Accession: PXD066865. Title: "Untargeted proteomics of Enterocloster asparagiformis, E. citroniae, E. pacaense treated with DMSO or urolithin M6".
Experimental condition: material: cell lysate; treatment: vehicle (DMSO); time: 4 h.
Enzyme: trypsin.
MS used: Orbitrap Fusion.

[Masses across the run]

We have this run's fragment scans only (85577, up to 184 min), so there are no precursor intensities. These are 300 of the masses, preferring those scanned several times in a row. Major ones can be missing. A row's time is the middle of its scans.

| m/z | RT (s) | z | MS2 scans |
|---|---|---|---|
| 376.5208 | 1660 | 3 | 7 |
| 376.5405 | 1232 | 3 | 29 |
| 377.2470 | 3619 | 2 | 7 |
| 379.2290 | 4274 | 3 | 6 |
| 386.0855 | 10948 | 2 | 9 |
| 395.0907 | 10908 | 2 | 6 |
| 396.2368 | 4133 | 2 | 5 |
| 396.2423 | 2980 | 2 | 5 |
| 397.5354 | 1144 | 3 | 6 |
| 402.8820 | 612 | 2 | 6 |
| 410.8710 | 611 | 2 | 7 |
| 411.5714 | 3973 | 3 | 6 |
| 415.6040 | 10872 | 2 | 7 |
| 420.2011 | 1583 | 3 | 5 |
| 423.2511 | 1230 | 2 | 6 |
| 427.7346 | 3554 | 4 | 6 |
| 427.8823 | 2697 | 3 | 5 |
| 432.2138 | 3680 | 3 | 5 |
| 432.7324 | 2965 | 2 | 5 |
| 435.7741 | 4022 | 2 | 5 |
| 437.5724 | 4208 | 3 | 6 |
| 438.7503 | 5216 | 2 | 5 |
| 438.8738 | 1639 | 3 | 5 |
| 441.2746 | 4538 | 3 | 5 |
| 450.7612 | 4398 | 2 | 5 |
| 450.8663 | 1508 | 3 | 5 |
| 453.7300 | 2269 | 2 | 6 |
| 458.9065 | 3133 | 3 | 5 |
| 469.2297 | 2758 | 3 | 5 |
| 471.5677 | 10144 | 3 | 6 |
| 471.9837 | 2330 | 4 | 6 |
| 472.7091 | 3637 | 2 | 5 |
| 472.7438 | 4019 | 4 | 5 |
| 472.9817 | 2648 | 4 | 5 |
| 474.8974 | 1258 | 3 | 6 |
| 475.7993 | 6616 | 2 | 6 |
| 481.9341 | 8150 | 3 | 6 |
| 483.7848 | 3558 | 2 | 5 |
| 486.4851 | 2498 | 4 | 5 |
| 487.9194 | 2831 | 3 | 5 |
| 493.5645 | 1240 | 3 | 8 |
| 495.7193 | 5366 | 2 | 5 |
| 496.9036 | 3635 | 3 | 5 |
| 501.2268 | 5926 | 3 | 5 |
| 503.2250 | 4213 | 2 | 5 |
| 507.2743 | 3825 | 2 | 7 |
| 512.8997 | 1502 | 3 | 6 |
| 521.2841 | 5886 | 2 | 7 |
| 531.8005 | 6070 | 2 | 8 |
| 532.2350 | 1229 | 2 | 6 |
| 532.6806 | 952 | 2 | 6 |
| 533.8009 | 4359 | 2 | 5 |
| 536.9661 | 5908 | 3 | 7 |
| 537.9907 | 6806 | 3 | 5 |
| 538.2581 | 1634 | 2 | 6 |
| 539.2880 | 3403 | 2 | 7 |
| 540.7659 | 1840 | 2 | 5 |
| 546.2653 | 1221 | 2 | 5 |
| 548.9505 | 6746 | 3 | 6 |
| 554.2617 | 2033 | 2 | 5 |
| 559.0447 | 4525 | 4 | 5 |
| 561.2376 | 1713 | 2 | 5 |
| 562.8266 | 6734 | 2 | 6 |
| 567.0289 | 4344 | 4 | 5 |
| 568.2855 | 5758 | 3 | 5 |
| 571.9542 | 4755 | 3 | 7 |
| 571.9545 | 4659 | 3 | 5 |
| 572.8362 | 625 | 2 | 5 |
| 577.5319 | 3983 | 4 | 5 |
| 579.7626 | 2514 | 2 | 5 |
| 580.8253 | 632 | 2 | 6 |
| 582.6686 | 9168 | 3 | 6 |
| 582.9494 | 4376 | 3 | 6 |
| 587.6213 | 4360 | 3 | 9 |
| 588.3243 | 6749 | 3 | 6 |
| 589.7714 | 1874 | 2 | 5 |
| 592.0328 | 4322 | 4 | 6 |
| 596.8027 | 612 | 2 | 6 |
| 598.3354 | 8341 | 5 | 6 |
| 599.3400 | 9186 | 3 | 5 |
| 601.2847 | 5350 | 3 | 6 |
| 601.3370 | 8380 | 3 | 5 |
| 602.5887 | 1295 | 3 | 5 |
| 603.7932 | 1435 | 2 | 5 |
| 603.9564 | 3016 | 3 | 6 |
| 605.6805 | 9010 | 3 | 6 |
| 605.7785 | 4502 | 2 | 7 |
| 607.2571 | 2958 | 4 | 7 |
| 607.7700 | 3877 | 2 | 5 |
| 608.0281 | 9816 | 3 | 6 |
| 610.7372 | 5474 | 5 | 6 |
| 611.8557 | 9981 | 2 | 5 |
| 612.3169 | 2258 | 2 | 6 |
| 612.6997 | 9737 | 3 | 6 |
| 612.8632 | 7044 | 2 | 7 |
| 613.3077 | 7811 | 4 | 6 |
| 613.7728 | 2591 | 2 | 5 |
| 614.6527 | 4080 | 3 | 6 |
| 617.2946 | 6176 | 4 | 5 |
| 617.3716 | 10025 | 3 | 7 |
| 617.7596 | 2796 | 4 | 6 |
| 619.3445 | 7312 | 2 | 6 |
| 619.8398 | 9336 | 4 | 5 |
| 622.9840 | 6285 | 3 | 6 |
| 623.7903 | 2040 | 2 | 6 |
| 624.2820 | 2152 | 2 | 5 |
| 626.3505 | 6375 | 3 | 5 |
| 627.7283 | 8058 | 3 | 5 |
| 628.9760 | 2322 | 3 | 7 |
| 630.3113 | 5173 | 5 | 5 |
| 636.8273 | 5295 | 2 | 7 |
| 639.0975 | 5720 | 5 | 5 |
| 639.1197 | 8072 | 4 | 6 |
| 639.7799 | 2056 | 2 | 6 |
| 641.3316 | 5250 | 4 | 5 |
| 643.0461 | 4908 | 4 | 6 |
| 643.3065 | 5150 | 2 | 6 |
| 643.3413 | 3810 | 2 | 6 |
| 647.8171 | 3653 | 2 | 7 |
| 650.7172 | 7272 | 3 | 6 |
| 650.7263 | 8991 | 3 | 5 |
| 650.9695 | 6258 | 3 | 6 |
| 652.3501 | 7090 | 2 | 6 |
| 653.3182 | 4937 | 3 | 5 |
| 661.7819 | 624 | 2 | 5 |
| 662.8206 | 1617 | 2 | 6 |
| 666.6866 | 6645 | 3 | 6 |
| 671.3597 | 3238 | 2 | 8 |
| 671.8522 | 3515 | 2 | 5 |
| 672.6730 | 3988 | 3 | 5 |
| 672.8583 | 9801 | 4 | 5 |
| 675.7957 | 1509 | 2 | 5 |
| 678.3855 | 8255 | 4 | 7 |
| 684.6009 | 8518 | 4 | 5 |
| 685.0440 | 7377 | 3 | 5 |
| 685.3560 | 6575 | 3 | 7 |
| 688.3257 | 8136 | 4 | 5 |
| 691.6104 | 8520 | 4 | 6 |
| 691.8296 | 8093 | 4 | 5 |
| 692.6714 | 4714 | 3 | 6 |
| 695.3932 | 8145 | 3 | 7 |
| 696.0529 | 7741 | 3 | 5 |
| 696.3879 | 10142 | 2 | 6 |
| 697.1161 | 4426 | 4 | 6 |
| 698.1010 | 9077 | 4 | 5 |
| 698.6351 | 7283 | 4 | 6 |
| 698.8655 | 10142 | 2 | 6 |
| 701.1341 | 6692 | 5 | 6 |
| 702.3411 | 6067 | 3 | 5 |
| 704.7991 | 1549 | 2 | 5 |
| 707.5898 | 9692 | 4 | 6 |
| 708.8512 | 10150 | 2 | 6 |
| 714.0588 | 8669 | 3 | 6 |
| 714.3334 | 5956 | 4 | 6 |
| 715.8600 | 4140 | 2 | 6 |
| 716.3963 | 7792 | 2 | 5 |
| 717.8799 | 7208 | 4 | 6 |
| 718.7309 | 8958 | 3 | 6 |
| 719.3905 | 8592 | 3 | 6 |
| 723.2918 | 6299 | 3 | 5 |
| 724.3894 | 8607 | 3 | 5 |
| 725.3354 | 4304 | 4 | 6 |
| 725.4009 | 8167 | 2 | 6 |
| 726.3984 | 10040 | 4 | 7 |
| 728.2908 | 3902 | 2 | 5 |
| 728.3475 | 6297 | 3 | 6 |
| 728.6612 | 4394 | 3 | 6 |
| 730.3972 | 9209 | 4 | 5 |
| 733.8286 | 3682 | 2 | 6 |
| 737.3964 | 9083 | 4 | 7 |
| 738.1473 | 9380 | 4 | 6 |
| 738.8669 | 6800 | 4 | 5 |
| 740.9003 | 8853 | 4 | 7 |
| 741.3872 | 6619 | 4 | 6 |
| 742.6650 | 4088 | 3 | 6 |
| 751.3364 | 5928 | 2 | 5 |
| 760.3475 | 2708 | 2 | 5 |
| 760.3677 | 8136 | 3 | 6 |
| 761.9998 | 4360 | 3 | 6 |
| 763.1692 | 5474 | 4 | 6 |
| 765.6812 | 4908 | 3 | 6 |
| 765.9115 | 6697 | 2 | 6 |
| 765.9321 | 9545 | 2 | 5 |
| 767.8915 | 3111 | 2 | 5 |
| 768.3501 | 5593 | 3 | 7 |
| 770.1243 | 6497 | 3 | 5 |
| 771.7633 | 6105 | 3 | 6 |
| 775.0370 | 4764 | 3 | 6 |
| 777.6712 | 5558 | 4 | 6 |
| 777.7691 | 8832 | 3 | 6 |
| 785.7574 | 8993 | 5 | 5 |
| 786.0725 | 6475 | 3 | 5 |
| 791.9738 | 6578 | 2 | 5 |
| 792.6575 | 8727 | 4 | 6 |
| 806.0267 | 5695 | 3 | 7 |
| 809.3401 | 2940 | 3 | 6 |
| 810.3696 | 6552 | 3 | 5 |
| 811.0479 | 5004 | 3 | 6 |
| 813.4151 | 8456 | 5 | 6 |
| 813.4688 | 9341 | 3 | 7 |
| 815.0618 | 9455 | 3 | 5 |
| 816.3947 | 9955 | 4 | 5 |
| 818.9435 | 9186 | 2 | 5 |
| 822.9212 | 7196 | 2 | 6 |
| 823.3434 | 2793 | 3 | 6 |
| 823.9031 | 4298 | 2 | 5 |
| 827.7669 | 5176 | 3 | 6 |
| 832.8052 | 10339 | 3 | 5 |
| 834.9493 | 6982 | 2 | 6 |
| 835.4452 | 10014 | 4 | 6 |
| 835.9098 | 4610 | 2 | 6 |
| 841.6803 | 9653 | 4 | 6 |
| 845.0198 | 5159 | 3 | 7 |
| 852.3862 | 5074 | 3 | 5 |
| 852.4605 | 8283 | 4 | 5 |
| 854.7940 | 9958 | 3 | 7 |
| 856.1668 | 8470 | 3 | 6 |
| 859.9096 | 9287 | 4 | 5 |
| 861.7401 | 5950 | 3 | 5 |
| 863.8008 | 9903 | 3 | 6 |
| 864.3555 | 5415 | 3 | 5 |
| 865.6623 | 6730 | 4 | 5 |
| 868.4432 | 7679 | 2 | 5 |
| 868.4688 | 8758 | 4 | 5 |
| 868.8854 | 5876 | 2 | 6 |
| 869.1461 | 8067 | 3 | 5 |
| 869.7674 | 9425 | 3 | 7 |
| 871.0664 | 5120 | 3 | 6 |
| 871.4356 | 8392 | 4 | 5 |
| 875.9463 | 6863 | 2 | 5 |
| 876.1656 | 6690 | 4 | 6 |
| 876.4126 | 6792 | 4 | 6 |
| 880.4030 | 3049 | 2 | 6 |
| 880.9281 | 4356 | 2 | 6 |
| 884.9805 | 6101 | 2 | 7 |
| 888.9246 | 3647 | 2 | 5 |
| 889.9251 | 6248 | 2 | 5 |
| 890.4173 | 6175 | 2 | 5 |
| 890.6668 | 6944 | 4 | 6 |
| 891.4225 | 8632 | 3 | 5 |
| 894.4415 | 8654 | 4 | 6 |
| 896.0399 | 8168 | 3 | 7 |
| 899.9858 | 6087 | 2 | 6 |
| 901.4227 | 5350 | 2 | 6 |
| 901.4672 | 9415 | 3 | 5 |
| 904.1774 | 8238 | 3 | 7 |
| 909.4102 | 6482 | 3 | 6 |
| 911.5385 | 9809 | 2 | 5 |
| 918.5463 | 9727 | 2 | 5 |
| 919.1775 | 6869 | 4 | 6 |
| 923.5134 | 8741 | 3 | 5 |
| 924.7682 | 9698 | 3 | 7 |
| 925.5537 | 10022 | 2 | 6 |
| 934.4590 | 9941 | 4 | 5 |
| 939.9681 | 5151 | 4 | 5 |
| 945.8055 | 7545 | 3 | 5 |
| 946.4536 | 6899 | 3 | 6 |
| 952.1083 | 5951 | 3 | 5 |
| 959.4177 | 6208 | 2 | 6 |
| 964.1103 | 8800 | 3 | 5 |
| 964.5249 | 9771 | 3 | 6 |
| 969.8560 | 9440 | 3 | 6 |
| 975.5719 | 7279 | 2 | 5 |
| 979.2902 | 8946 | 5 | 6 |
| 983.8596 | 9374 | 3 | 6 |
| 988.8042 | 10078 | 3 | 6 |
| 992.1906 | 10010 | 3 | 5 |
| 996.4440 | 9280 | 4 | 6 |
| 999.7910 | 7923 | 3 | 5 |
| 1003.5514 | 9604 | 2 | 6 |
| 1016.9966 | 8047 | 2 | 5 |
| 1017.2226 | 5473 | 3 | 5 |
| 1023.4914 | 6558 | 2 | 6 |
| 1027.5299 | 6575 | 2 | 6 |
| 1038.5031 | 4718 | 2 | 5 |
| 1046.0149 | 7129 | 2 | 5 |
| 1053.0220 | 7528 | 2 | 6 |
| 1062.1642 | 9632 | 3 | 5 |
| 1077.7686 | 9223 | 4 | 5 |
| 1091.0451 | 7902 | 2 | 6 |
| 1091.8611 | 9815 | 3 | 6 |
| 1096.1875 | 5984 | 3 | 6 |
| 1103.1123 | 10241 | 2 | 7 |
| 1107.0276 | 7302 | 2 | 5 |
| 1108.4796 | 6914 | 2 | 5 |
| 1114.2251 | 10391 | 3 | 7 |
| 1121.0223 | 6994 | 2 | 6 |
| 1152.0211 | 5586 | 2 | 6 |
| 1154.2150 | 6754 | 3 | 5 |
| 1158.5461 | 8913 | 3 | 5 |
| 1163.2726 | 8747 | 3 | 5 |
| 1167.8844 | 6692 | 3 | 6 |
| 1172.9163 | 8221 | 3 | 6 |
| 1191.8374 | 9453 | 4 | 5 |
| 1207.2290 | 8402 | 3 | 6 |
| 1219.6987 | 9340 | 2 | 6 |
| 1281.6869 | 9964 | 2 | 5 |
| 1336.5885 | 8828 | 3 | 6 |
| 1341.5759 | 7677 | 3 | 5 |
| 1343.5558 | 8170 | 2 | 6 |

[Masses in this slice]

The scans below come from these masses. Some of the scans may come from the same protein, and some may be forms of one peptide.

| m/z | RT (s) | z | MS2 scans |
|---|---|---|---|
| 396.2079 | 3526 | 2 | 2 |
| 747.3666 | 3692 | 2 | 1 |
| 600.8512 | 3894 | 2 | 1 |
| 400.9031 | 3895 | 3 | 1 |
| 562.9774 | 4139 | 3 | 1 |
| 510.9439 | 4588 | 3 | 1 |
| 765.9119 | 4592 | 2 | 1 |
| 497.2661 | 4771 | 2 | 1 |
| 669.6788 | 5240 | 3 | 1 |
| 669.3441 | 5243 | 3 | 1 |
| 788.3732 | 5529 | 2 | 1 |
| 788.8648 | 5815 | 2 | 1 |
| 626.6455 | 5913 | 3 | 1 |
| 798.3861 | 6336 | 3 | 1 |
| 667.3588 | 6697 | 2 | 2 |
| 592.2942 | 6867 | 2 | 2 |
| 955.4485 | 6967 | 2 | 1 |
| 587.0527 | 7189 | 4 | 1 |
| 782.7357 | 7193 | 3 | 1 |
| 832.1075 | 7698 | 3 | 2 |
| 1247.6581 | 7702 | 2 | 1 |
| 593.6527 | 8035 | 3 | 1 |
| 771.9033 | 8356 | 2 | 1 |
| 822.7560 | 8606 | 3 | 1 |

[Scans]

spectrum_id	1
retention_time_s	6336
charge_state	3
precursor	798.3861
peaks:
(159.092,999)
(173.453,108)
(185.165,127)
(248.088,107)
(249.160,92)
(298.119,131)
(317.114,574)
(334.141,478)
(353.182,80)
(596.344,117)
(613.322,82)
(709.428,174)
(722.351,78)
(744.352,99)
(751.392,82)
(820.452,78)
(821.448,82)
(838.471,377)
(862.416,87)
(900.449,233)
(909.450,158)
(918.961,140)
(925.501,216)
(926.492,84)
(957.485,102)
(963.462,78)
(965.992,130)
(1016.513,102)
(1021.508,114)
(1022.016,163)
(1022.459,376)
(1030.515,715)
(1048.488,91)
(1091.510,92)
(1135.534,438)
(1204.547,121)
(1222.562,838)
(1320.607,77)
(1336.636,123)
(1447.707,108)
Candidate sequences:
1) NVNRVC[+58.0055]YDLSPKPTATIEWE, weak
2) NVNRVC[+58.0055]YDISPKPTATIEWE, weak
From: GMP synthase (glutamine-hydrolyzing) (guaA, A0ABV1D2J3, Enterocloster hominis)
Marked peaks under the best match: 159.09 immonium W, 334.14 y2, 596.34 int(PKPTAT), 613.32 int(PTATIE), 744.35 b6, 900.45 b16-H2O^2+, 909.45 b16^2+, 957.49 b17-NH3^2+, 965.99 b17^2+, 1021.51 b18-H2O^2+, 1022.02 b18-H2O^2+ M+1, 1030.52 b18^2+, 1135.53 b9, 1204.55 b10-H2O, 1222.56 b10, 1447.71 b12

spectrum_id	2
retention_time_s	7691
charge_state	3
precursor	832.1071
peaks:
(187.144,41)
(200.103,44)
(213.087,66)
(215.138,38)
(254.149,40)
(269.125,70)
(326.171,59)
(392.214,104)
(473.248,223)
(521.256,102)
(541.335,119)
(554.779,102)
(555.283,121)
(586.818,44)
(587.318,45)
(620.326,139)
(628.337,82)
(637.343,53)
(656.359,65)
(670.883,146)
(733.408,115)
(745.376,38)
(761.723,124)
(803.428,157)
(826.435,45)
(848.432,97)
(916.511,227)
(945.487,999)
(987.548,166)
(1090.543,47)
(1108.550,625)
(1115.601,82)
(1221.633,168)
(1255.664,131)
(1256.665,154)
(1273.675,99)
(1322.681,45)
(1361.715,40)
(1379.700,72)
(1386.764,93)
Candidate sequences:
1) KLEGIDFLAQGTIYPDIVESGTK, very strong
From: GMP synthase (glutamine-hydrolyzing) (guaA, A0ABV1D2J3, Enterocloster hominis)
Marked peaks: 187.14 int(TI-CO), 200.10 int(AQ), 213.09 int(PD), 215.14 int(TI), 326.17 int(PDI), 392.21 y4, 473.25 y9^2+, 521.26 y5, 541.34 b5, 554.78 y10^2+, 555.28 y10^2+ M+1, 586.82 b11^2+, 587.32 b11^2+ M+1, 620.33 y6, 628.34 b12-H2O^2+, 637.34 b12^2+, 656.36 b6, 733.41 y7, 745.38 y14-H2O^2+, 803.43 b7, 826.44 parent-NH3^3+, 848.43 y8, 916.51 b8, 945.49 y9, 987.55 b9, 1090.54 y10-H2O, 1108.55 y10, 1115.60 b10, 1221.63 y11, 1255.66 b12-H2O, 1256.67 b12-H2O M+1, 1273.68 b12, 1322.68 y12, 1379.70 y13, 1386.76 b13

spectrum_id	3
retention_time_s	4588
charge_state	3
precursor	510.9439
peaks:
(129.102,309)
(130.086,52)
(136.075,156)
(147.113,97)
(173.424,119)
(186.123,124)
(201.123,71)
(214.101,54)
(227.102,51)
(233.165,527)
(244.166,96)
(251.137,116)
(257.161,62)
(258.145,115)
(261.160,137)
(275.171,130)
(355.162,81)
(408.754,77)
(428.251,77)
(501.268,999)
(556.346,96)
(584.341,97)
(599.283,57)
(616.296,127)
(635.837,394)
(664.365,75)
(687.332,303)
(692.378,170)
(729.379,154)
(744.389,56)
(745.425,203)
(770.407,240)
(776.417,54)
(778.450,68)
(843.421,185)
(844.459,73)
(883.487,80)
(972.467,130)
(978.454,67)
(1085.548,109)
Candidate sequences:
1) FLGKLEGVADPEQK, very strong
From: GMP synthase (glutamine-hydrolyzing) (guaA, A0ABV1D2J3, Enterocloster hominis)
Marked peaks: 129.10 y1-H2O, 130.09 y1-NH3, 147.11 y1, 186.12 int(GK), 227.10 int(PE), 233.17 a2, 251.14 y4^2+, 257.16 y2-H2O, 258.15 y2-NH3, 261.16 b2, 275.17 y2, 355.16 int(PEQ), 428.25 int(GKLE), 501.27 y4, 616.30 y5, 635.84 y12^2+, 687.33 y6, 692.38 y13^2+, 745.43 b7, 843.42 y8, 972.47 y9, 1085.55 y10

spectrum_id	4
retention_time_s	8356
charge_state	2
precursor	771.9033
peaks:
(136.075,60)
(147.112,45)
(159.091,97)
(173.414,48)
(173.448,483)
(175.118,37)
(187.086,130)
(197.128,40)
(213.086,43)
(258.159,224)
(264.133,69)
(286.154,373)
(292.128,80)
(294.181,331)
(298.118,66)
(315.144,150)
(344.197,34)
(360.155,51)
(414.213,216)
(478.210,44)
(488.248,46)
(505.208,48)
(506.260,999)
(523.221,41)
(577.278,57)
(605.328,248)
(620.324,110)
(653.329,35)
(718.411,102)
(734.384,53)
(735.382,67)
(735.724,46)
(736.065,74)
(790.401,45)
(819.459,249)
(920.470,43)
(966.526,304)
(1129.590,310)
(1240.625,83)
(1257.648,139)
Candidate sequences:
1) VWQYFTIVPDFK, very strong
From: GMP synthase (glutamine-hydrolyzing) (guaA, A0ABV1D2J3, Enterocloster hominis)
Marked peaks: 136.08 immonium Y, 147.11 y1, 159.09 immonium W, 197.13 int(VP), 213.09 int(PD), 258.16 a2, 264.13 int(QY-CO), 286.15 b2, 292.13 int(QY), 294.18 y2, 315.14 int(WQ), 360.16 int(PDF), 414.21 b3, 478.21 int(WQY), 488.25 y4-H2O, 506.26 y4, 577.28 b4, 605.33 y5, 620.32 y10-H2O^2+, 718.41 y6, 819.46 y7, 920.47 b7-H2O, 966.53 y8, 1129.59 y9, 1240.63 y10-NH3, 1257.65 y10

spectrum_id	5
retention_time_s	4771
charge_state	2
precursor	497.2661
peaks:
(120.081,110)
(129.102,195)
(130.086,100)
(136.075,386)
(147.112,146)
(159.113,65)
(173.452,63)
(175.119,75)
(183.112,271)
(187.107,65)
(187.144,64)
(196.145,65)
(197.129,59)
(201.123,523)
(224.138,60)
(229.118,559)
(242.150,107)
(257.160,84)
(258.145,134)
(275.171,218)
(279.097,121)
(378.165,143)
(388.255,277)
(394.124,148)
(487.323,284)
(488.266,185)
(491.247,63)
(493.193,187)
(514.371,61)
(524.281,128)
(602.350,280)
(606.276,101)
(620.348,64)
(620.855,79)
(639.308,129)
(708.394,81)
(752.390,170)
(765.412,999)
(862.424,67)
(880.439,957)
Candidate sequences:
1) IDYDVLQK, very strong
From: GMP synthase (glutamine-hydrolyzing) (guaA, A0ABV1D2J3, Enterocloster hominis)
Marked peaks: 129.10 y1-H2O, 130.09 y1-NH3, 136.08 immonium Y, 147.11 y1, 201.12 a2, 229.12 b2, 242.15 int(LQ), 257.16 y2-H2O, 258.15 y2-NH3, 275.17 y2, 279.10 int(DY), 378.17 int(YDV), 388.26 y3, 394.12 int(DYD), 487.32 y4, 491.25 int(YDVL), 493.19 int(DYDV), 602.35 y5, 606.28 b5, 765.41 y6, 862.42 y7-H2O, 880.44 y7

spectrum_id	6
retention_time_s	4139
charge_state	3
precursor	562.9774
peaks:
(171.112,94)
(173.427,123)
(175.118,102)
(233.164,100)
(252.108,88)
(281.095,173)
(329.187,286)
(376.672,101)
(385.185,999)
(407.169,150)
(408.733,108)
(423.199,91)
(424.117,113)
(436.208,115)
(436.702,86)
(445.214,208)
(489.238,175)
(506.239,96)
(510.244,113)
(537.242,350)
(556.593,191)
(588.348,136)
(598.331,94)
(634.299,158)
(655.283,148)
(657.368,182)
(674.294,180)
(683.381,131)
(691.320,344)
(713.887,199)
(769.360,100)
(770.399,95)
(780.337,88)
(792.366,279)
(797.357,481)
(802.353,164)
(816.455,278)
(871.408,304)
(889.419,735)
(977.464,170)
Candidate sequences:
1) FLGKLEGVADPEQKR, weak
From: GMP synthase (glutamine-hydrolyzing) (guaA, A0ABV1D2J3, Enterocloster hominis), if the peptide is right
Marked peaks: 175.12 y1, 233.16 a2, 329.19 y5^2+, 657.37 y5, 713.89 y13^2+

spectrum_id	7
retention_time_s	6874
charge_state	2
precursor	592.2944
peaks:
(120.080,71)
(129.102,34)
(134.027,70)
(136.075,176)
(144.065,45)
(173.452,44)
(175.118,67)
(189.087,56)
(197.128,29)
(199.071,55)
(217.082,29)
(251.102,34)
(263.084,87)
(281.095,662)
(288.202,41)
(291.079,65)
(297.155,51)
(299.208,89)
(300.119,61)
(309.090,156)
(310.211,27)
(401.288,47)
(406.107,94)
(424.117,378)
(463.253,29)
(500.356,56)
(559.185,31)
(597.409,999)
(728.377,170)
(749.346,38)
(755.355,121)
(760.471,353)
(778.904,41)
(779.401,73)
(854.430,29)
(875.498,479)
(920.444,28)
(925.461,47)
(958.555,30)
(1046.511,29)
Candidate sequences:
1) C[+58.0055]FDYPVIIR, strong
From: GMP synthase (glutamine-hydrolyzing) (guaA, A0ABV1D2J3, Enterocloster hominis)
Marked peaks: 120.08 immonium F, 134.03 a1, 136.08 immonium Y, 175.12 y1, 197.13 int(PV), 281.10 a2, 288.20 y2, 291.08 b2-H2O, 299.21 y5^2+, 309.09 b2, 310.21 int(PVI), 401.29 y3, 406.11 b3-H2O, 424.12 b3, 500.36 y4, 597.41 y5, 760.47 y6, 875.50 y7

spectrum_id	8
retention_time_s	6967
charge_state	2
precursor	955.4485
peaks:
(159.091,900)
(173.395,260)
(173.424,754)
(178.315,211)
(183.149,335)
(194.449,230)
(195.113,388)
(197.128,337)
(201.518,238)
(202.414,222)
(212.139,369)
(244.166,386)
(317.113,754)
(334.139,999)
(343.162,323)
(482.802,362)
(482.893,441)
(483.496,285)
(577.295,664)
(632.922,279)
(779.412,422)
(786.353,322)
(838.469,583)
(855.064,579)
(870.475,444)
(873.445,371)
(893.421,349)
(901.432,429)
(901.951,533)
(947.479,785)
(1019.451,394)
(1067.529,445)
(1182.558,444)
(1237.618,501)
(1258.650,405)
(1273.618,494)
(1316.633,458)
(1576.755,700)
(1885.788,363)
Candidate sequences:
1) VC[+58.0055]YDLSPKPTATIEWE, very weak
2) VC[+58.0055]YDISPKPTATIEWE, very weak
From: GMP synthase (glutamine-hydrolyzing) (guaA, A0ABV1D2J3, Enterocloster hominis), if the peptide is right
Marked peaks under the best match: 159.09 immonium W, 334.14 y2, 577.30 y10-H2O^2+, 1258.65 y11, 1316.63 b12-H2O, 1576.76 b14

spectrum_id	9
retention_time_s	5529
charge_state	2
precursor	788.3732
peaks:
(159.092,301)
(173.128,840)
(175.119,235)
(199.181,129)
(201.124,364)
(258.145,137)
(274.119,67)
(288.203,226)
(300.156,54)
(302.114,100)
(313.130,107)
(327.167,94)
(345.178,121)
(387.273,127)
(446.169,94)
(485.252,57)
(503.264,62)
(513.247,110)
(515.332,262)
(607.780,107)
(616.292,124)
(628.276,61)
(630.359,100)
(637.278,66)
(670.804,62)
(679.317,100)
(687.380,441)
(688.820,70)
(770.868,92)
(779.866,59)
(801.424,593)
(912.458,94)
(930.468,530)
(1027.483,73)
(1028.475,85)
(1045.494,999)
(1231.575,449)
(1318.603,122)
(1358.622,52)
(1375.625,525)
Candidate sequences:
1) SIGSWDENGDQVLR, very strong
From: a variant or close relative of GMP synthase (glutamine-hydrolyzing) (guaA, A0ABV1D2J3, Enterocloster hominis)
Marked peaks: 159.09 immonium W, 173.13 a2, 175.12 y1, 201.12 b2, 258.15 b3, 274.12 int(SW), 288.20 y2, 302.11 int(WD), 327.17 b4-H2O, 345.18 b4, 387.27 y3, 446.17 int(GSWD), 513.25 b5-H2O, 515.33 y4, 607.78 y10-NH3^2+, 616.29 y10^2+, 628.28 b6-H2O, 630.36 y5, 679.32 y12-H2O^2+, 687.38 y6, 779.87 parent-NH3^2+, 801.42 y7, 912.46 y8-H2O, 930.47 y8, 1027.48 y9-H2O, 1028.48 y9-NH3, 1045.49 y9, 1231.58 y10, 1318.60 y11, 1375.63 y12

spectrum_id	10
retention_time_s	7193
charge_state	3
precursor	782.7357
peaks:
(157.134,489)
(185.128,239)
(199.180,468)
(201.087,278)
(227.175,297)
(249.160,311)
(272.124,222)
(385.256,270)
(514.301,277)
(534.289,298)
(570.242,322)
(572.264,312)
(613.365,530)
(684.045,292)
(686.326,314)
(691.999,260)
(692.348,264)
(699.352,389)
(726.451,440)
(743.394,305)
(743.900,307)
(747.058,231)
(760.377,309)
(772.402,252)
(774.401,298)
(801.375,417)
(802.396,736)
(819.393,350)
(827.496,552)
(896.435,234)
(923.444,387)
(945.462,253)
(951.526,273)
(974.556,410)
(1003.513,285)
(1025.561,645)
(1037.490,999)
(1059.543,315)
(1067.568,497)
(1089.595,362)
Candidate sequences:
1) SHHNVGGLPEDLDFTLVEPLR picked at isotope +1, strong
From: GMP synthase (glutamine-hydrolyzing) (guaA, A0ABV1D2J3, Enterocloster hominis)
Marked peaks: 385.26 y3, 514.30 y4, 570.24 int(PEDLD), 572.26 b11^2+, 613.37 y5, 686.33 b13^2+, 726.45 y6, 772.40 y13^2+, 774.40 a8, 801.38 b15-H2O^2+, 802.40 b8, 827.50 y7, 974.56 y8, 1089.60 y9

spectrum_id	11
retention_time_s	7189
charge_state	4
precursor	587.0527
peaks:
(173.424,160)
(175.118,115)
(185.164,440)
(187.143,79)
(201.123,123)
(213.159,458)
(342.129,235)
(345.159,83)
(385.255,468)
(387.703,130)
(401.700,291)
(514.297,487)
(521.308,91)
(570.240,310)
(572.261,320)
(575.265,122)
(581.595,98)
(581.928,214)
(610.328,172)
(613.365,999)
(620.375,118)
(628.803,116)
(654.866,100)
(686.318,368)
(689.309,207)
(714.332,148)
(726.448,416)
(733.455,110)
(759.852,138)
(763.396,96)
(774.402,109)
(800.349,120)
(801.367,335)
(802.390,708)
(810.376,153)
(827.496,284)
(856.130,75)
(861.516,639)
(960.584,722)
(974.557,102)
Candidate sequences:
1) SHHNVGGLPEDLDFTLVEPLR, very strong
From: GMP synthase (glutamine-hydrolyzing) (guaA, A0ABV1D2J3, Enterocloster hominis)
Marked peaks: 175.12 y1, 185.16 int(LV-CO), 213.16 int(LV), 342.13 int(PED), 345.16 b7^2+, 385.26 y3, 401.70 b8^2+, 514.30 y4, 570.24 int(PEDLD), 572.26 b11^2+, 575.27 b5, 613.37 y5, 628.80 b12^2+, 686.32 b13^2+, 689.31 b7, 726.45 y6, 759.85 b14^2+, 763.40 y13-H2O^2+, 774.40 a8, 801.37 b15-H2O^2+, 802.39 b8, 810.38 b15^2+, 827.50 y7, 974.56 y8

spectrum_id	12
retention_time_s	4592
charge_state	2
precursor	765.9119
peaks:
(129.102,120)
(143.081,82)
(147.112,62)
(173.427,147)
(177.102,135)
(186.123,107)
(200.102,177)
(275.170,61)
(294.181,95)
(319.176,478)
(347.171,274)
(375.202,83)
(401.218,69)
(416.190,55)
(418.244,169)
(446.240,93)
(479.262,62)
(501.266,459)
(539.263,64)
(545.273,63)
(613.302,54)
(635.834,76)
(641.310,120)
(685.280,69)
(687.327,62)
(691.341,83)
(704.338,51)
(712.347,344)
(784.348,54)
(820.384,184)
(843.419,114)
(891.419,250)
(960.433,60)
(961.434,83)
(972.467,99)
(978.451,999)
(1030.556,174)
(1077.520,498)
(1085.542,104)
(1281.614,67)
Same neutral mass as scan 3, in a different charge state and at about the same time. Shared peaks include that scan's y1, y2, y4, y6, y8, y9, y10 and y12^2+.
Candidate sequences:
1) FLGKLEGVADPEQK, very strong
From: GMP synthase (glutamine-hydrolyzing) (guaA, A0ABV1D2J3, Enterocloster hominis)
Marked peaks: 129.10 y1-H2O, 147.11 y1, 275.17 y2, 501.27 y4, 635.83 y12^2+, 687.33 y6, 843.42 y8, 972.47 y9, 1030.56 b10, 1085.54 y10

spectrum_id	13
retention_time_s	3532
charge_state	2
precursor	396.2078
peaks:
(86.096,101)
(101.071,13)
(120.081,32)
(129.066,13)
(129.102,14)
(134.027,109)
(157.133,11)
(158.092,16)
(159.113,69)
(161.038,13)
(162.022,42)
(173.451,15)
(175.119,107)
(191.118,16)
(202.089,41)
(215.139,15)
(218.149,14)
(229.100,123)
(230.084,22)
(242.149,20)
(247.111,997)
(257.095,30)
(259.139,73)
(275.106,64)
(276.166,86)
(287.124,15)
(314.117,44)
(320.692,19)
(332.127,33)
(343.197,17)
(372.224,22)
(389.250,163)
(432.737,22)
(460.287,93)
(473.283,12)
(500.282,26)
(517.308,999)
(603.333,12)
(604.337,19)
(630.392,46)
Candidate sequences:
1) C[+58.0055]LGAITR, strong
From: GMP synthase (glutamine-hydrolyzing) (guaA, A0ABV1D2J3, Enterocloster hominis)
Marked peaks: 86.10 immonium L/I, 101.07 int(GA-CO), 129.07 int(GA), 134.03 a1, 158.09 y1-NH3, 175.12 y1, 215.14 int(IT), 242.15 int(LGA), 247.11 a2, 257.10 b2-H2O, 259.14 y2-NH3, 275.11 b2, 276.17 y2, 314.12 b3-H2O, 332.13 b3, 343.20 int(GAIT), 372.22 y3-NH3, 389.25 y3, 460.29 y4, 500.28 y5-NH3, 517.31 y5, 630.39 y6

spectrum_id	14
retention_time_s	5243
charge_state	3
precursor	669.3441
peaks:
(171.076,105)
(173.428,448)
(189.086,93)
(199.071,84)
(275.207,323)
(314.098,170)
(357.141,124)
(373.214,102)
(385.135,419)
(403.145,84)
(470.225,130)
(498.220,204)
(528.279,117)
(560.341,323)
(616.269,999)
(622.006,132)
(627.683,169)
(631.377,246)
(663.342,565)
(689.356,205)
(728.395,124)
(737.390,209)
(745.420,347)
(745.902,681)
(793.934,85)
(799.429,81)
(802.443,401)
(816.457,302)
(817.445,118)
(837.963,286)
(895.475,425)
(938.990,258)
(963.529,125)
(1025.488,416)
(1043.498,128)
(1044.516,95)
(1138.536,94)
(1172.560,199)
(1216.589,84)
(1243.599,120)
Candidate sequences:
1) ESDAILREEFANAGLDKK, very strong
From: GMP synthase (glutamine-hydrolyzing) (guaA, A0ABV1D2J3, Enterocloster hominis)
Marked peaks: 189.09 a2, 199.07 b2-H2O, 275.21 y2, 314.10 b3-H2O, 373.21 y7^2+, 385.14 b4-H2O, 403.15 b4, 498.22 b5-H2O, 528.28 int(LREE), 560.34 y5, 631.38 y6, 663.34 parent-H2O^3+, 689.36 y12^2+, 728.40 y7-NH3, 737.39 y13-NH3^2+, 745.42 y7, 745.90 y13^2+, 793.93 y14-NH3^2+, 799.43 y8-NH3, 802.44 y14^2+, 816.46 y8, 837.96 y15^2+, 895.48 y16^2+, 938.99 y17^2+, 963.53 y9, 1025.49 b9-H2O, 1043.50 b9, 1172.56 b10-H2O, 1243.60 b11-H2O

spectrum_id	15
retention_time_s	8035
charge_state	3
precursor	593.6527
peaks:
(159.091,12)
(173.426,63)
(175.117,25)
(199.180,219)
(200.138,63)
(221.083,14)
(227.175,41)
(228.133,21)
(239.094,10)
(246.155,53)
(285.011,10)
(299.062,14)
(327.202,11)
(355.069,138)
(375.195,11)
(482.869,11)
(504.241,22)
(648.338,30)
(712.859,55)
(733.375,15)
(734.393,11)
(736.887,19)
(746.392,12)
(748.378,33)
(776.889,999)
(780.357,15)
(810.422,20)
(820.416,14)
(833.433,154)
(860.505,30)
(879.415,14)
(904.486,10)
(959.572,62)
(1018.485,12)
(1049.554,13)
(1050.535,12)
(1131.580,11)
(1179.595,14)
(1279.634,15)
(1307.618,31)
Candidate sequences:
1) IIGAEFIRVFEEEAR, very strong
From: GMP synthase (glutamine-hydrolyzing) (guaA, A0ABV1D2J3, Enterocloster hominis)
Marked peaks: 175.12 y1, 199.18 a2, 227.18 b2, 246.16 y2, 375.20 y3, 504.24 y4, 648.34 y10^2+, 712.86 y11^2+, 748.38 y12^2+, 776.89 y13^2+, 780.36 y6, 833.43 y14^2+, 879.42 y7, 1018.49 y8-NH3, 1131.58 y9-NH3

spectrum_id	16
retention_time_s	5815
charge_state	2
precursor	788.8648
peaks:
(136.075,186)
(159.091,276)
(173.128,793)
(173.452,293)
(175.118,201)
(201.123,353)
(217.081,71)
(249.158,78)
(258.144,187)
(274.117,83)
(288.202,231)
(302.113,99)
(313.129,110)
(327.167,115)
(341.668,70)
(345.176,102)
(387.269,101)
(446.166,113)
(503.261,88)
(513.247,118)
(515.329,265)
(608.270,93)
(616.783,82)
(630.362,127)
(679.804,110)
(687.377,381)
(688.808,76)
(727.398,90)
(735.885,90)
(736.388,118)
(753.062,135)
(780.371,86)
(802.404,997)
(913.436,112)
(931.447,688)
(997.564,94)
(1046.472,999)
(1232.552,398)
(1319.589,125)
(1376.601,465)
Compared with scan 9, the neutral mass is about 0.98 Da heavier. The peaks in common include that scan's b3, b4, y1, y2, y3, y4, y5 and y6. Moved by the same mass, divided by the ion's charge: that scan's y7 to 802.40, y8 to 931.45, y9 to 1046.47, y10 to 1232.55, y10^2+ to 616.78.
Candidate sequences:
1) SIGSWDEN(deam)GDQVLR, very strong
From: a variant or close relative of GMP synthase (glutamine-hydrolyzing) (guaA, A0ABV1D2J3, Enterocloster hominis)
Marked peaks: 159.09 immonium W, 173.13 a2, 175.12 y1, 201.12 b2, 258.14 b3, 274.12 int(SW), 288.20 y2, 302.11 int(WD), 327.17 b4-H2O, 345.18 b4, 387.27 y3, 446.17 int(GSWD), 513.25 b5-H2O, 515.33 y4, 608.27 y10-NH3^2+, 616.78 y10^2+, 630.36 y5, 679.80 y12-H2O^2+, 687.38 y6, 688.81 y12^2+, 802.40 y7, 913.44 y8-H2O, 931.45 y8, 1046.47 y9, 1232.55 y10, 1319.59 y11, 1376.60 y12

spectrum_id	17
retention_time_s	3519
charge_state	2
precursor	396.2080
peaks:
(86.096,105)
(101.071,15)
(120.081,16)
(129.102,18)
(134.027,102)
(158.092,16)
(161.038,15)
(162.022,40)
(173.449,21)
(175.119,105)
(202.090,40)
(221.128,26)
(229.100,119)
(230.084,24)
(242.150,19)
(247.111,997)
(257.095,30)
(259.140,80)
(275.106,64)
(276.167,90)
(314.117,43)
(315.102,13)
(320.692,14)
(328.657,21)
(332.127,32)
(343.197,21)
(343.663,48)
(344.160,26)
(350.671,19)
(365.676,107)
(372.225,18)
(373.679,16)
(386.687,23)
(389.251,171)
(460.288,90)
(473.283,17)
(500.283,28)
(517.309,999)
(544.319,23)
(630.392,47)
Same precursor as scan 13 and at about the same time. Shared peaks include scan 13's b2, b3, y1, y2, y3, y4, y5 and y6.
Candidate sequences:
1) C[+58.0055]LGAITR, strong
From: GMP synthase (glutamine-hydrolyzing) (guaA, A0ABV1D2J3, Enterocloster hominis)
Marked peaks: 86.10 immonium L/I, 134.03 a1, 158.09 y1-NH3, 175.12 y1, 242.15 int(LGA), 247.11 a2, 257.10 b2-H2O, 259.14 y2-NH3, 275.11 b2, 276.17 y2, 314.12 b3-H2O, 332.13 b3, 343.20 int(GAIT), 372.23 y3-NH3, 389.25 y3, 460.29 y4, 500.28 y5-NH3, 517.31 y5, 630.39 y6

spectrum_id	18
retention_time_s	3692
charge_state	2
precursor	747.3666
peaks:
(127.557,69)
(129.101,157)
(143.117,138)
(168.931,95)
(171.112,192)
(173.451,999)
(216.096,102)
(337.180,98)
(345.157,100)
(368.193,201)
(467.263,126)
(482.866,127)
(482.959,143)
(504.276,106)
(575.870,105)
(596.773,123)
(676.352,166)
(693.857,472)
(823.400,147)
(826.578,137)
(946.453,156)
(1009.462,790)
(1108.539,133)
Candidate sequences:
1) AVNTVDAM(ox)TASIER, strong
From: a variant or close relative of GMP synthase (glutamine-hydrolyzing) (guaA, A0ABV1D2J3, Enterocloster hominis)
Marked peaks: 143.12 a2, 171.11 b2, 216.10 int(NT), 368.19 b4-H2O, 467.26 b5-H2O, 504.28 y4, 596.77 y11-NH3^2+, 676.35 y6, 823.40 y7, 1009.46 y9, 1108.54 y10

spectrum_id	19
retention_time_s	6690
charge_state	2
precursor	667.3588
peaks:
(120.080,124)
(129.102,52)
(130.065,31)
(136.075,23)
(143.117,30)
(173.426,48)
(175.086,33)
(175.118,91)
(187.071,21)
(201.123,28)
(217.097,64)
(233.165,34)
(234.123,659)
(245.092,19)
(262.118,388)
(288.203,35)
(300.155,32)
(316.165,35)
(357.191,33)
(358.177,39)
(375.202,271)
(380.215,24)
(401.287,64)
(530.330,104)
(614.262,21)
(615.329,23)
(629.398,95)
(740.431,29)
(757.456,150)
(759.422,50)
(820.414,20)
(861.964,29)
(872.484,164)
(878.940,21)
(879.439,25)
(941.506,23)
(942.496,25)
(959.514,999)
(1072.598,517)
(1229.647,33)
Candidate sequences:
1) NFISDQVELIR, very strong
From: GMP synthase (glutamine-hydrolyzing) (guaA, A0ABV1D2J3, Enterocloster hominis)
Marked peaks: 120.08 immonium F, 175.12 y1, 201.12 int(IS), 234.12 a2, 245.09 b2-NH3, 262.12 b2, 288.20 y2, 357.19 b3-H2O, 358.18 b3-NH3, 375.20 b3, 401.29 y3, 530.33 y4, 629.40 y5, 740.43 y6-NH3, 757.46 y6, 872.48 y7, 941.51 y8-H2O, 942.50 y8-NH3, 959.51 y8, 1072.60 y9

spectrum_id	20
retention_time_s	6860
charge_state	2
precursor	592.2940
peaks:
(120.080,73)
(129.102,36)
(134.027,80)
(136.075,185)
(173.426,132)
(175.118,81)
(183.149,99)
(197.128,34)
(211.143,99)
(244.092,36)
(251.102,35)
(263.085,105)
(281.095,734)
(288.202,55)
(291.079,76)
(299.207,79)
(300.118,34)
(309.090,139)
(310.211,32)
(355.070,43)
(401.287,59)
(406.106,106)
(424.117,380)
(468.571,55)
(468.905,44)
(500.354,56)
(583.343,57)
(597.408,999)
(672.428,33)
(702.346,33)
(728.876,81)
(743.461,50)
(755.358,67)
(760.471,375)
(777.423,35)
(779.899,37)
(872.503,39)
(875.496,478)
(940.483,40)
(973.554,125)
The same precursor as scan 7 and at about the same time. The peaks in common include scan 7's y1, y2, y3, y4, y5, y5^2+, y6 and y7.
Candidate sequences:
1) C[+58.0055]FDYPVIIR, strong
From: GMP synthase (glutamine-hydrolyzing) (guaA, A0ABV1D2J3, Enterocloster hominis)
Marked peaks: 120.08 immonium F, 134.03 a1, 136.08 immonium Y, 175.12 y1, 197.13 int(PV), 281.10 a2, 288.20 y2, 291.08 b2-H2O, 299.21 y5^2+, 309.09 b2, 310.21 int(PVI), 401.29 y3, 406.11 b3-H2O, 424.12 b3, 500.35 y4, 597.41 y5, 760.47 y6, 875.50 y7

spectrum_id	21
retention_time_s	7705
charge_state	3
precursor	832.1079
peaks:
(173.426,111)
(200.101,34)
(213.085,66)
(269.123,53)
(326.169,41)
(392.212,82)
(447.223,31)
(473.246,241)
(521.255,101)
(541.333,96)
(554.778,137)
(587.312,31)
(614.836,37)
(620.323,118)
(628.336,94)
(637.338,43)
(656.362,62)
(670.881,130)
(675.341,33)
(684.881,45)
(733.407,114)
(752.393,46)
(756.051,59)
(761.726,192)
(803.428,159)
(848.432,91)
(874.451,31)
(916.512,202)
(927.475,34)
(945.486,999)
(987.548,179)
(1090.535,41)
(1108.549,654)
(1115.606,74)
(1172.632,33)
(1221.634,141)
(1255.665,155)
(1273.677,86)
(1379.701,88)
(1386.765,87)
The same precursor as scan 2 and at about the same time. Recurring here: scan 2's y7, y8, y9, y9^2+, y10, y10^2+, y11 and y13.
Candidate sequences:
1) KLEGIDFLAQGTIYPDIVESGTK, very strong
From: GMP synthase (glutamine-hydrolyzing) (guaA, A0ABV1D2J3, Enterocloster hominis)
Marked peaks: 200.10 int(AQ), 213.09 int(PD), 326.17 int(PDI), 392.21 y4, 447.22 int(DFLA), 473.25 y9^2+, 521.26 y5, 541.33 b5, 554.78 y10^2+, 620.32 y6, 628.34 b12-H2O^2+, 637.34 b12^2+, 656.36 b6, 684.88 b13-H2O^2+, 733.41 y7, 803.43 b7, 848.43 y8, 916.51 b8, 927.48 y9-H2O, 945.49 y9, 987.55 b9, 1090.54 y10-H2O, 1108.55 y10, 1115.61 b10, 1172.63 b11, 1221.63 y11, 1255.67 b12-H2O, 1273.68 b12, 1379.70 y13, 1386.77 b13

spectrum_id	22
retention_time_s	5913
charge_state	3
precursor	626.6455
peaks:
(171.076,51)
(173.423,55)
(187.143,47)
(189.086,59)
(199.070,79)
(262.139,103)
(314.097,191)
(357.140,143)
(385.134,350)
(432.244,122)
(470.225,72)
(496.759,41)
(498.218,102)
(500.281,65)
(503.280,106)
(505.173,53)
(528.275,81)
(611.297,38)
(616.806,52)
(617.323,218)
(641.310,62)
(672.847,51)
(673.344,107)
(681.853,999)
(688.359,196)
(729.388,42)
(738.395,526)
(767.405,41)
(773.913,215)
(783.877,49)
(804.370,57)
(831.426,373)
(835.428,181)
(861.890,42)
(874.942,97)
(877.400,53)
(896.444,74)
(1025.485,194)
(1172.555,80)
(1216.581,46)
Compared with scan 14, this peptide measures about 128.10 Da lighter. Shifted by that mass: that scan's y5 to 432.24 (y4 here), y6 to 503.28 (y5 here), y7 to 617.32 (y6 here), y8 to 688.36 (y7 here), y9 to 835.43 (y8 here).
Candidate sequences:
1) ESDAILREEFANAGLDK, very strong
From: GMP synthase (glutamine-hydrolyzing) (guaA, A0ABV1D2J3, Enterocloster hominis)
Marked peaks: 189.09 a2, 199.07 b2-H2O, 262.14 y2, 314.10 b3-H2O, 385.13 b4-H2O, 432.24 y4, 498.22 b5-H2O, 503.28 y5, 528.28 int(LREE), 611.30 b6-H2O, 617.32 y6, 672.85 y12-H2O^2+, 673.34 y12-NH3^2+, 681.85 y12^2+, 688.36 y7, 729.39 y13-H2O^2+, 738.40 y13^2+, 767.41 b7-H2O, 773.91 y14^2+, 831.43 y15^2+, 835.43 y8, 874.94 y16^2+, 896.44 b8-H2O, 1025.49 b9-H2O, 1172.56 b10-H2O

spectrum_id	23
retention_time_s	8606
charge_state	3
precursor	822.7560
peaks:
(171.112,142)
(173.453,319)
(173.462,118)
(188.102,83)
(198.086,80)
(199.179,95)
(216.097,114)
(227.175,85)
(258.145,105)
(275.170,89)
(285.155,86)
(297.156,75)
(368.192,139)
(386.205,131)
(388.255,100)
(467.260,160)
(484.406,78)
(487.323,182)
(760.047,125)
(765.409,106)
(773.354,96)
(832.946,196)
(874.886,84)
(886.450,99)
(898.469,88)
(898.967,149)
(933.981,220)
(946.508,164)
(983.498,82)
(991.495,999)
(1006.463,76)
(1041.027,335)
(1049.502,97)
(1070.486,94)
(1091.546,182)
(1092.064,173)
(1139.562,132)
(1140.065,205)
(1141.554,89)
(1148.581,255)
Relative to scan 5, the neutral mass is about 1472.73 Da heavier. Recurring here: that scan's y2, y3, y4 and y6.
Candidate sequences:
1) AVNTVDAMTATIERIDYDVLQK, strong
From: GMP synthase (glutamine-hydrolyzing) (guaA, A0ABV1D2J3, Enterocloster hominis)
Marked peaks: 171.11 b2, 188.10 int(NT-CO), 198.09 int(NT-H2O), 216.10 int(NT), 258.15 y2-NH3, 275.17 y2, 285.16 b3, 368.19 b4-H2O, 386.21 b4, 388.26 y3, 467.26 b5-H2O, 487.32 y4, 765.41 y6, 832.95 y14^2+, 898.47 y15^2+, 898.97 y15^2+ M+1, 933.98 y16^2+, 991.50 y17^2+, 1041.03 y18^2+, 1091.55 y19^2+, 1139.56 y20-H2O^2+, 1140.07 y20-NH3^2+, 1148.58 y20^2+

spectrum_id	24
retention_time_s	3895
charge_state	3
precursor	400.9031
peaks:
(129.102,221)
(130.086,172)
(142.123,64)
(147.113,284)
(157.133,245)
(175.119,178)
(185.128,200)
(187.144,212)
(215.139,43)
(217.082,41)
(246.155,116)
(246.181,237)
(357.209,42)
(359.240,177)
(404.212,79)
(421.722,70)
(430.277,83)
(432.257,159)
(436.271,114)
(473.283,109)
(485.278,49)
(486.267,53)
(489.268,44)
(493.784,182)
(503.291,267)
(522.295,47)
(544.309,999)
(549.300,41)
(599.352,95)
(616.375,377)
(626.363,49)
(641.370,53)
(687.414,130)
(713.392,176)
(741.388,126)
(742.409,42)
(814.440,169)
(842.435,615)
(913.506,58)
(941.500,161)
Candidate sequences:
1) ITDRILNEVK, very strong
From: a variant or close relative of GMP synthase (glutamine-hydrolyzing) (guaA, A0ABV1D2J3, Enterocloster hominis)
Marked peaks: 129.10 y1-H2O, 130.09 y1-NH3, 147.11 y1, 187.14 a2, 215.14 b2, 246.18 y2, 357.21 y3-H2O, 436.27 y7^2+, 486.27 b4, 489.27 y4, 493.78 y8^2+, 544.31 y9^2+, 599.35 b5

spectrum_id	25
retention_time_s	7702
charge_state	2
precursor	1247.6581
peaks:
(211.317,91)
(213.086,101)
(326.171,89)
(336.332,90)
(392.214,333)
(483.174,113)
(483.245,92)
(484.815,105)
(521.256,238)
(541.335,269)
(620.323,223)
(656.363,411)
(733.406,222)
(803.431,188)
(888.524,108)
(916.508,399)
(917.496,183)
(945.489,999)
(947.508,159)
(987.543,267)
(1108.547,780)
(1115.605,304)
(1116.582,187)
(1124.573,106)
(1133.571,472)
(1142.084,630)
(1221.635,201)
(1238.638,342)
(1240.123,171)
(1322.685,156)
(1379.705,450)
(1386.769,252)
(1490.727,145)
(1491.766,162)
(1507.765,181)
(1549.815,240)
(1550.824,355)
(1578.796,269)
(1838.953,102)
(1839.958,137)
Same neutral mass as scan 21, in a different charge state and at about the same time. The peaks in common include scan 21's y4, y5, y6, y7, y9, y10, y11 and y13.
Candidate sequences:
1) KLEGIDFLAQGTIYPDIVESGTK, very strong
From: GMP synthase (glutamine-hydrolyzing) (guaA, A0ABV1D2J3, Enterocloster hominis)
Marked peaks: 213.09 int(PD), 326.17 int(PDI), 392.21 y4, 521.26 y5, 541.34 b5, 620.32 y6, 656.36 b6, 733.41 y7, 803.43 b7, 888.52 a8, 916.51 b8, 945.49 y9, 987.54 b9, 1108.55 y10, 1115.61 b10, 1221.64 y11, 1238.64 parent-H2O^2+, 1322.69 y12, 1379.71 y13, 1386.77 b13, 1490.73 y14-NH3, 1507.77 y14, 1549.82 b14, 1550.82 b14 M+1, 1578.80 y15, 1838.95 y17, 1839.96 y17 M+1

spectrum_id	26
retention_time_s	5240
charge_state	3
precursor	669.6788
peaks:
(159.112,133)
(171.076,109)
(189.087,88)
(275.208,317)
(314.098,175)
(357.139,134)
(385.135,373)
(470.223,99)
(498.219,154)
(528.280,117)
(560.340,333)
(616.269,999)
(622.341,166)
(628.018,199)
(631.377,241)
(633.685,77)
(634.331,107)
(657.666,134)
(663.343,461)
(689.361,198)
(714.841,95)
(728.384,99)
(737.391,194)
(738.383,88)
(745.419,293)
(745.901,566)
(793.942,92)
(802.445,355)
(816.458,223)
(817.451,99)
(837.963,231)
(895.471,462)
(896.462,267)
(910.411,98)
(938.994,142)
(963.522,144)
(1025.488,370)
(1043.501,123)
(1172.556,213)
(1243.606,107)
Candidate sequences:
1) ESDAILREEFANAGLDKK picked at isotope +1, very strong
From: GMP synthase (glutamine-hydrolyzing) (guaA, A0ABV1D2J3, Enterocloster hominis)
Marked peaks: 189.09 a2, 275.21 y2, 314.10 b3-H2O, 385.14 b4-H2O, 498.22 b5-H2O, 528.28 int(LREE), 560.34 y5, 631.38 y6, 663.34 parent-H2O^3+, 689.36 y12^2+, 714.84 b13-H2O^2+, 737.39 y13-NH3^2+, 745.42 y7, 745.90 y13^2+, 802.45 y14^2+, 816.46 y8, 837.96 y15^2+, 895.47 y16^2+, 938.99 y17^2+, 963.52 y9, 1025.49 b9-H2O, 1043.50 b9, 1172.56 b10-H2O, 1243.61 b11-H2O

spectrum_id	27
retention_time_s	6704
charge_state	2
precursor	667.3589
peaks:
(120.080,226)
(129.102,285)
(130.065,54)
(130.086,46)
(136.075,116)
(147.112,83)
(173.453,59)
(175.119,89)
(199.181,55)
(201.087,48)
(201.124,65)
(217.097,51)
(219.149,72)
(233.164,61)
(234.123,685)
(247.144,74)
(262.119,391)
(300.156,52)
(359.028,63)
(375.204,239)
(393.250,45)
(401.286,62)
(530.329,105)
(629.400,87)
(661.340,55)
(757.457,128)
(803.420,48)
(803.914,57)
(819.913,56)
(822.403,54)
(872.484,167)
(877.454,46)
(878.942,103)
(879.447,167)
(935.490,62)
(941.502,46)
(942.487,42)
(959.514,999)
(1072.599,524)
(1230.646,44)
Same precursor as scan 19 and at about the same time. Recurring here: that scan's y1, y3, y4, y5, y6, y7, y8 and y9.
Candidate sequences:
1) NFISDQVELIR, very strong
From: GMP synthase (glutamine-hydrolyzing) (guaA, A0ABV1D2J3, Enterocloster hominis)
Marked peaks: 120.08 immonium F, 175.12 y1, 201.12 int(IS), 234.12 a2, 262.12 b2, 375.20 b3, 401.29 y3, 530.33 y4, 629.40 y5, 757.46 y6, 872.48 y7, 941.50 y8-H2O, 942.49 y8-NH3, 959.51 y8, 1072.60 y9

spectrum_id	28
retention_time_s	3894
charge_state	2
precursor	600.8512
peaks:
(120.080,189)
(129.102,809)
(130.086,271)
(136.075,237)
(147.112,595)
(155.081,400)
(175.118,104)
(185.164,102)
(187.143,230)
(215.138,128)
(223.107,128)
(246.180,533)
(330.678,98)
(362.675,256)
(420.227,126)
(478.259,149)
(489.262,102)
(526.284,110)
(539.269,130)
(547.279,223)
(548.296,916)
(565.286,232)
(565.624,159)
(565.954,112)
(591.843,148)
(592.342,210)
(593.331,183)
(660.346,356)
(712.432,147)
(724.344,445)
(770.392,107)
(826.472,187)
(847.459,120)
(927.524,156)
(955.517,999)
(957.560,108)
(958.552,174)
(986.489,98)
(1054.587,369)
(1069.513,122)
Same neutral mass as scan 24, at another charge and at about the same time. Recurring here: scan 24's b2, y1, y2 and y4.
Candidate sequences:
1) ITDRILNEVK, very strong
From: a variant or close relative of GMP synthase (glutamine-hydrolyzing) (guaA, A0ABV1D2J3, Enterocloster hominis)
Marked peaks: 129.10 y1-H2O, 130.09 y1-NH3, 147.11 y1, 187.14 a2, 215.14 b2, 246.18 y2, 478.26 b8^2+, 489.26 y4, 591.84 parent-H2O^2+, 592.34 parent-H2O^2+ M+1, 712.43 b6, 826.47 b7, 927.52 a8, 955.52 b8, 1054.59 b9

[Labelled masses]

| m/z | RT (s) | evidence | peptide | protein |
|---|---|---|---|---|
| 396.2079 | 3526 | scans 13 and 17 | C[+58.0055]LGAITR | guaA |
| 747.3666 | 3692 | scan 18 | AVNTVDAM(ox)TASIER | a variant or close relative of guaA |
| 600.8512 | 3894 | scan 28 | ITDRILNEVK | a variant or close relative of guaA |
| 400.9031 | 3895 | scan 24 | ITDRILNEVK | a variant or close relative of guaA |
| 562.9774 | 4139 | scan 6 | FLGKLEGVADPEQKR (only a guess) | guaA, if the peptide is right |
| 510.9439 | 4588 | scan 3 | FLGKLEGVADPEQK | guaA |
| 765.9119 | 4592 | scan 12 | FLGKLEGVADPEQK | guaA |
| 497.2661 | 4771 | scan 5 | IDYDVLQK | guaA |
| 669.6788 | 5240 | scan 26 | ESDAILREEFANAGLDKK picked at isotope +1 | guaA |
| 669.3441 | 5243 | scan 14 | ESDAILREEFANAGLDKK | guaA |
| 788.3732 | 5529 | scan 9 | SIGSWDENGDQVLR | a variant or close relative of guaA |
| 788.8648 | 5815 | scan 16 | SIGSWDEN(deam)GDQVLR | a variant or close relative of guaA |
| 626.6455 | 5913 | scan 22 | ESDAILREEFANAGLDK | guaA |
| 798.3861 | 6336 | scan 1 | NVNRVC[+58.0055]YDLSPKPTATIEWE (I or L uncertain) | guaA |
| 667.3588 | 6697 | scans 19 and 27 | NFISDQVELIR | guaA |
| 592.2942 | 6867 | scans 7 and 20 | C[+58.0055]FDYPVIIR | guaA |
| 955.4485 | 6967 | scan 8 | VC[+58.0055]YDLSPKPTATIEWE (only a guess) | guaA, if the peptide is right |
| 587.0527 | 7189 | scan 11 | SHHNVGGLPEDLDFTLVEPLR | guaA |
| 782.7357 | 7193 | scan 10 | SHHNVGGLPEDLDFTLVEPLR picked at isotope +1 | guaA |
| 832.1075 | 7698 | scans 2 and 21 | KLEGIDFLAQGTIYPDIVESGTK | guaA |
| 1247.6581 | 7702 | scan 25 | KLEGIDFLAQGTIYPDIVESGTK | guaA |
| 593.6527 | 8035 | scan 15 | IIGAEFIRVFEEEAR | guaA |
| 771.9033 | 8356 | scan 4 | VWQYFTIVPDFK | guaA |
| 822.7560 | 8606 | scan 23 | AVNTVDAMTATIERIDYDVLQK | guaA |

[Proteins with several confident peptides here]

- Scans 1, 2, 3, 4, 5, 7, 9, 10, 11, 12, 13, 14, 15, 16, 17, 18, 19, 20, 21, 22, 23, 24, 25, 26, 27 and 28: 16 peptides of GMP synthase (glutamine-hydrolyzing) (guaA, A0ABV1D2J3, Enterocloster hominis) or of its close relatives. Scans 6 and 8 may belong here too.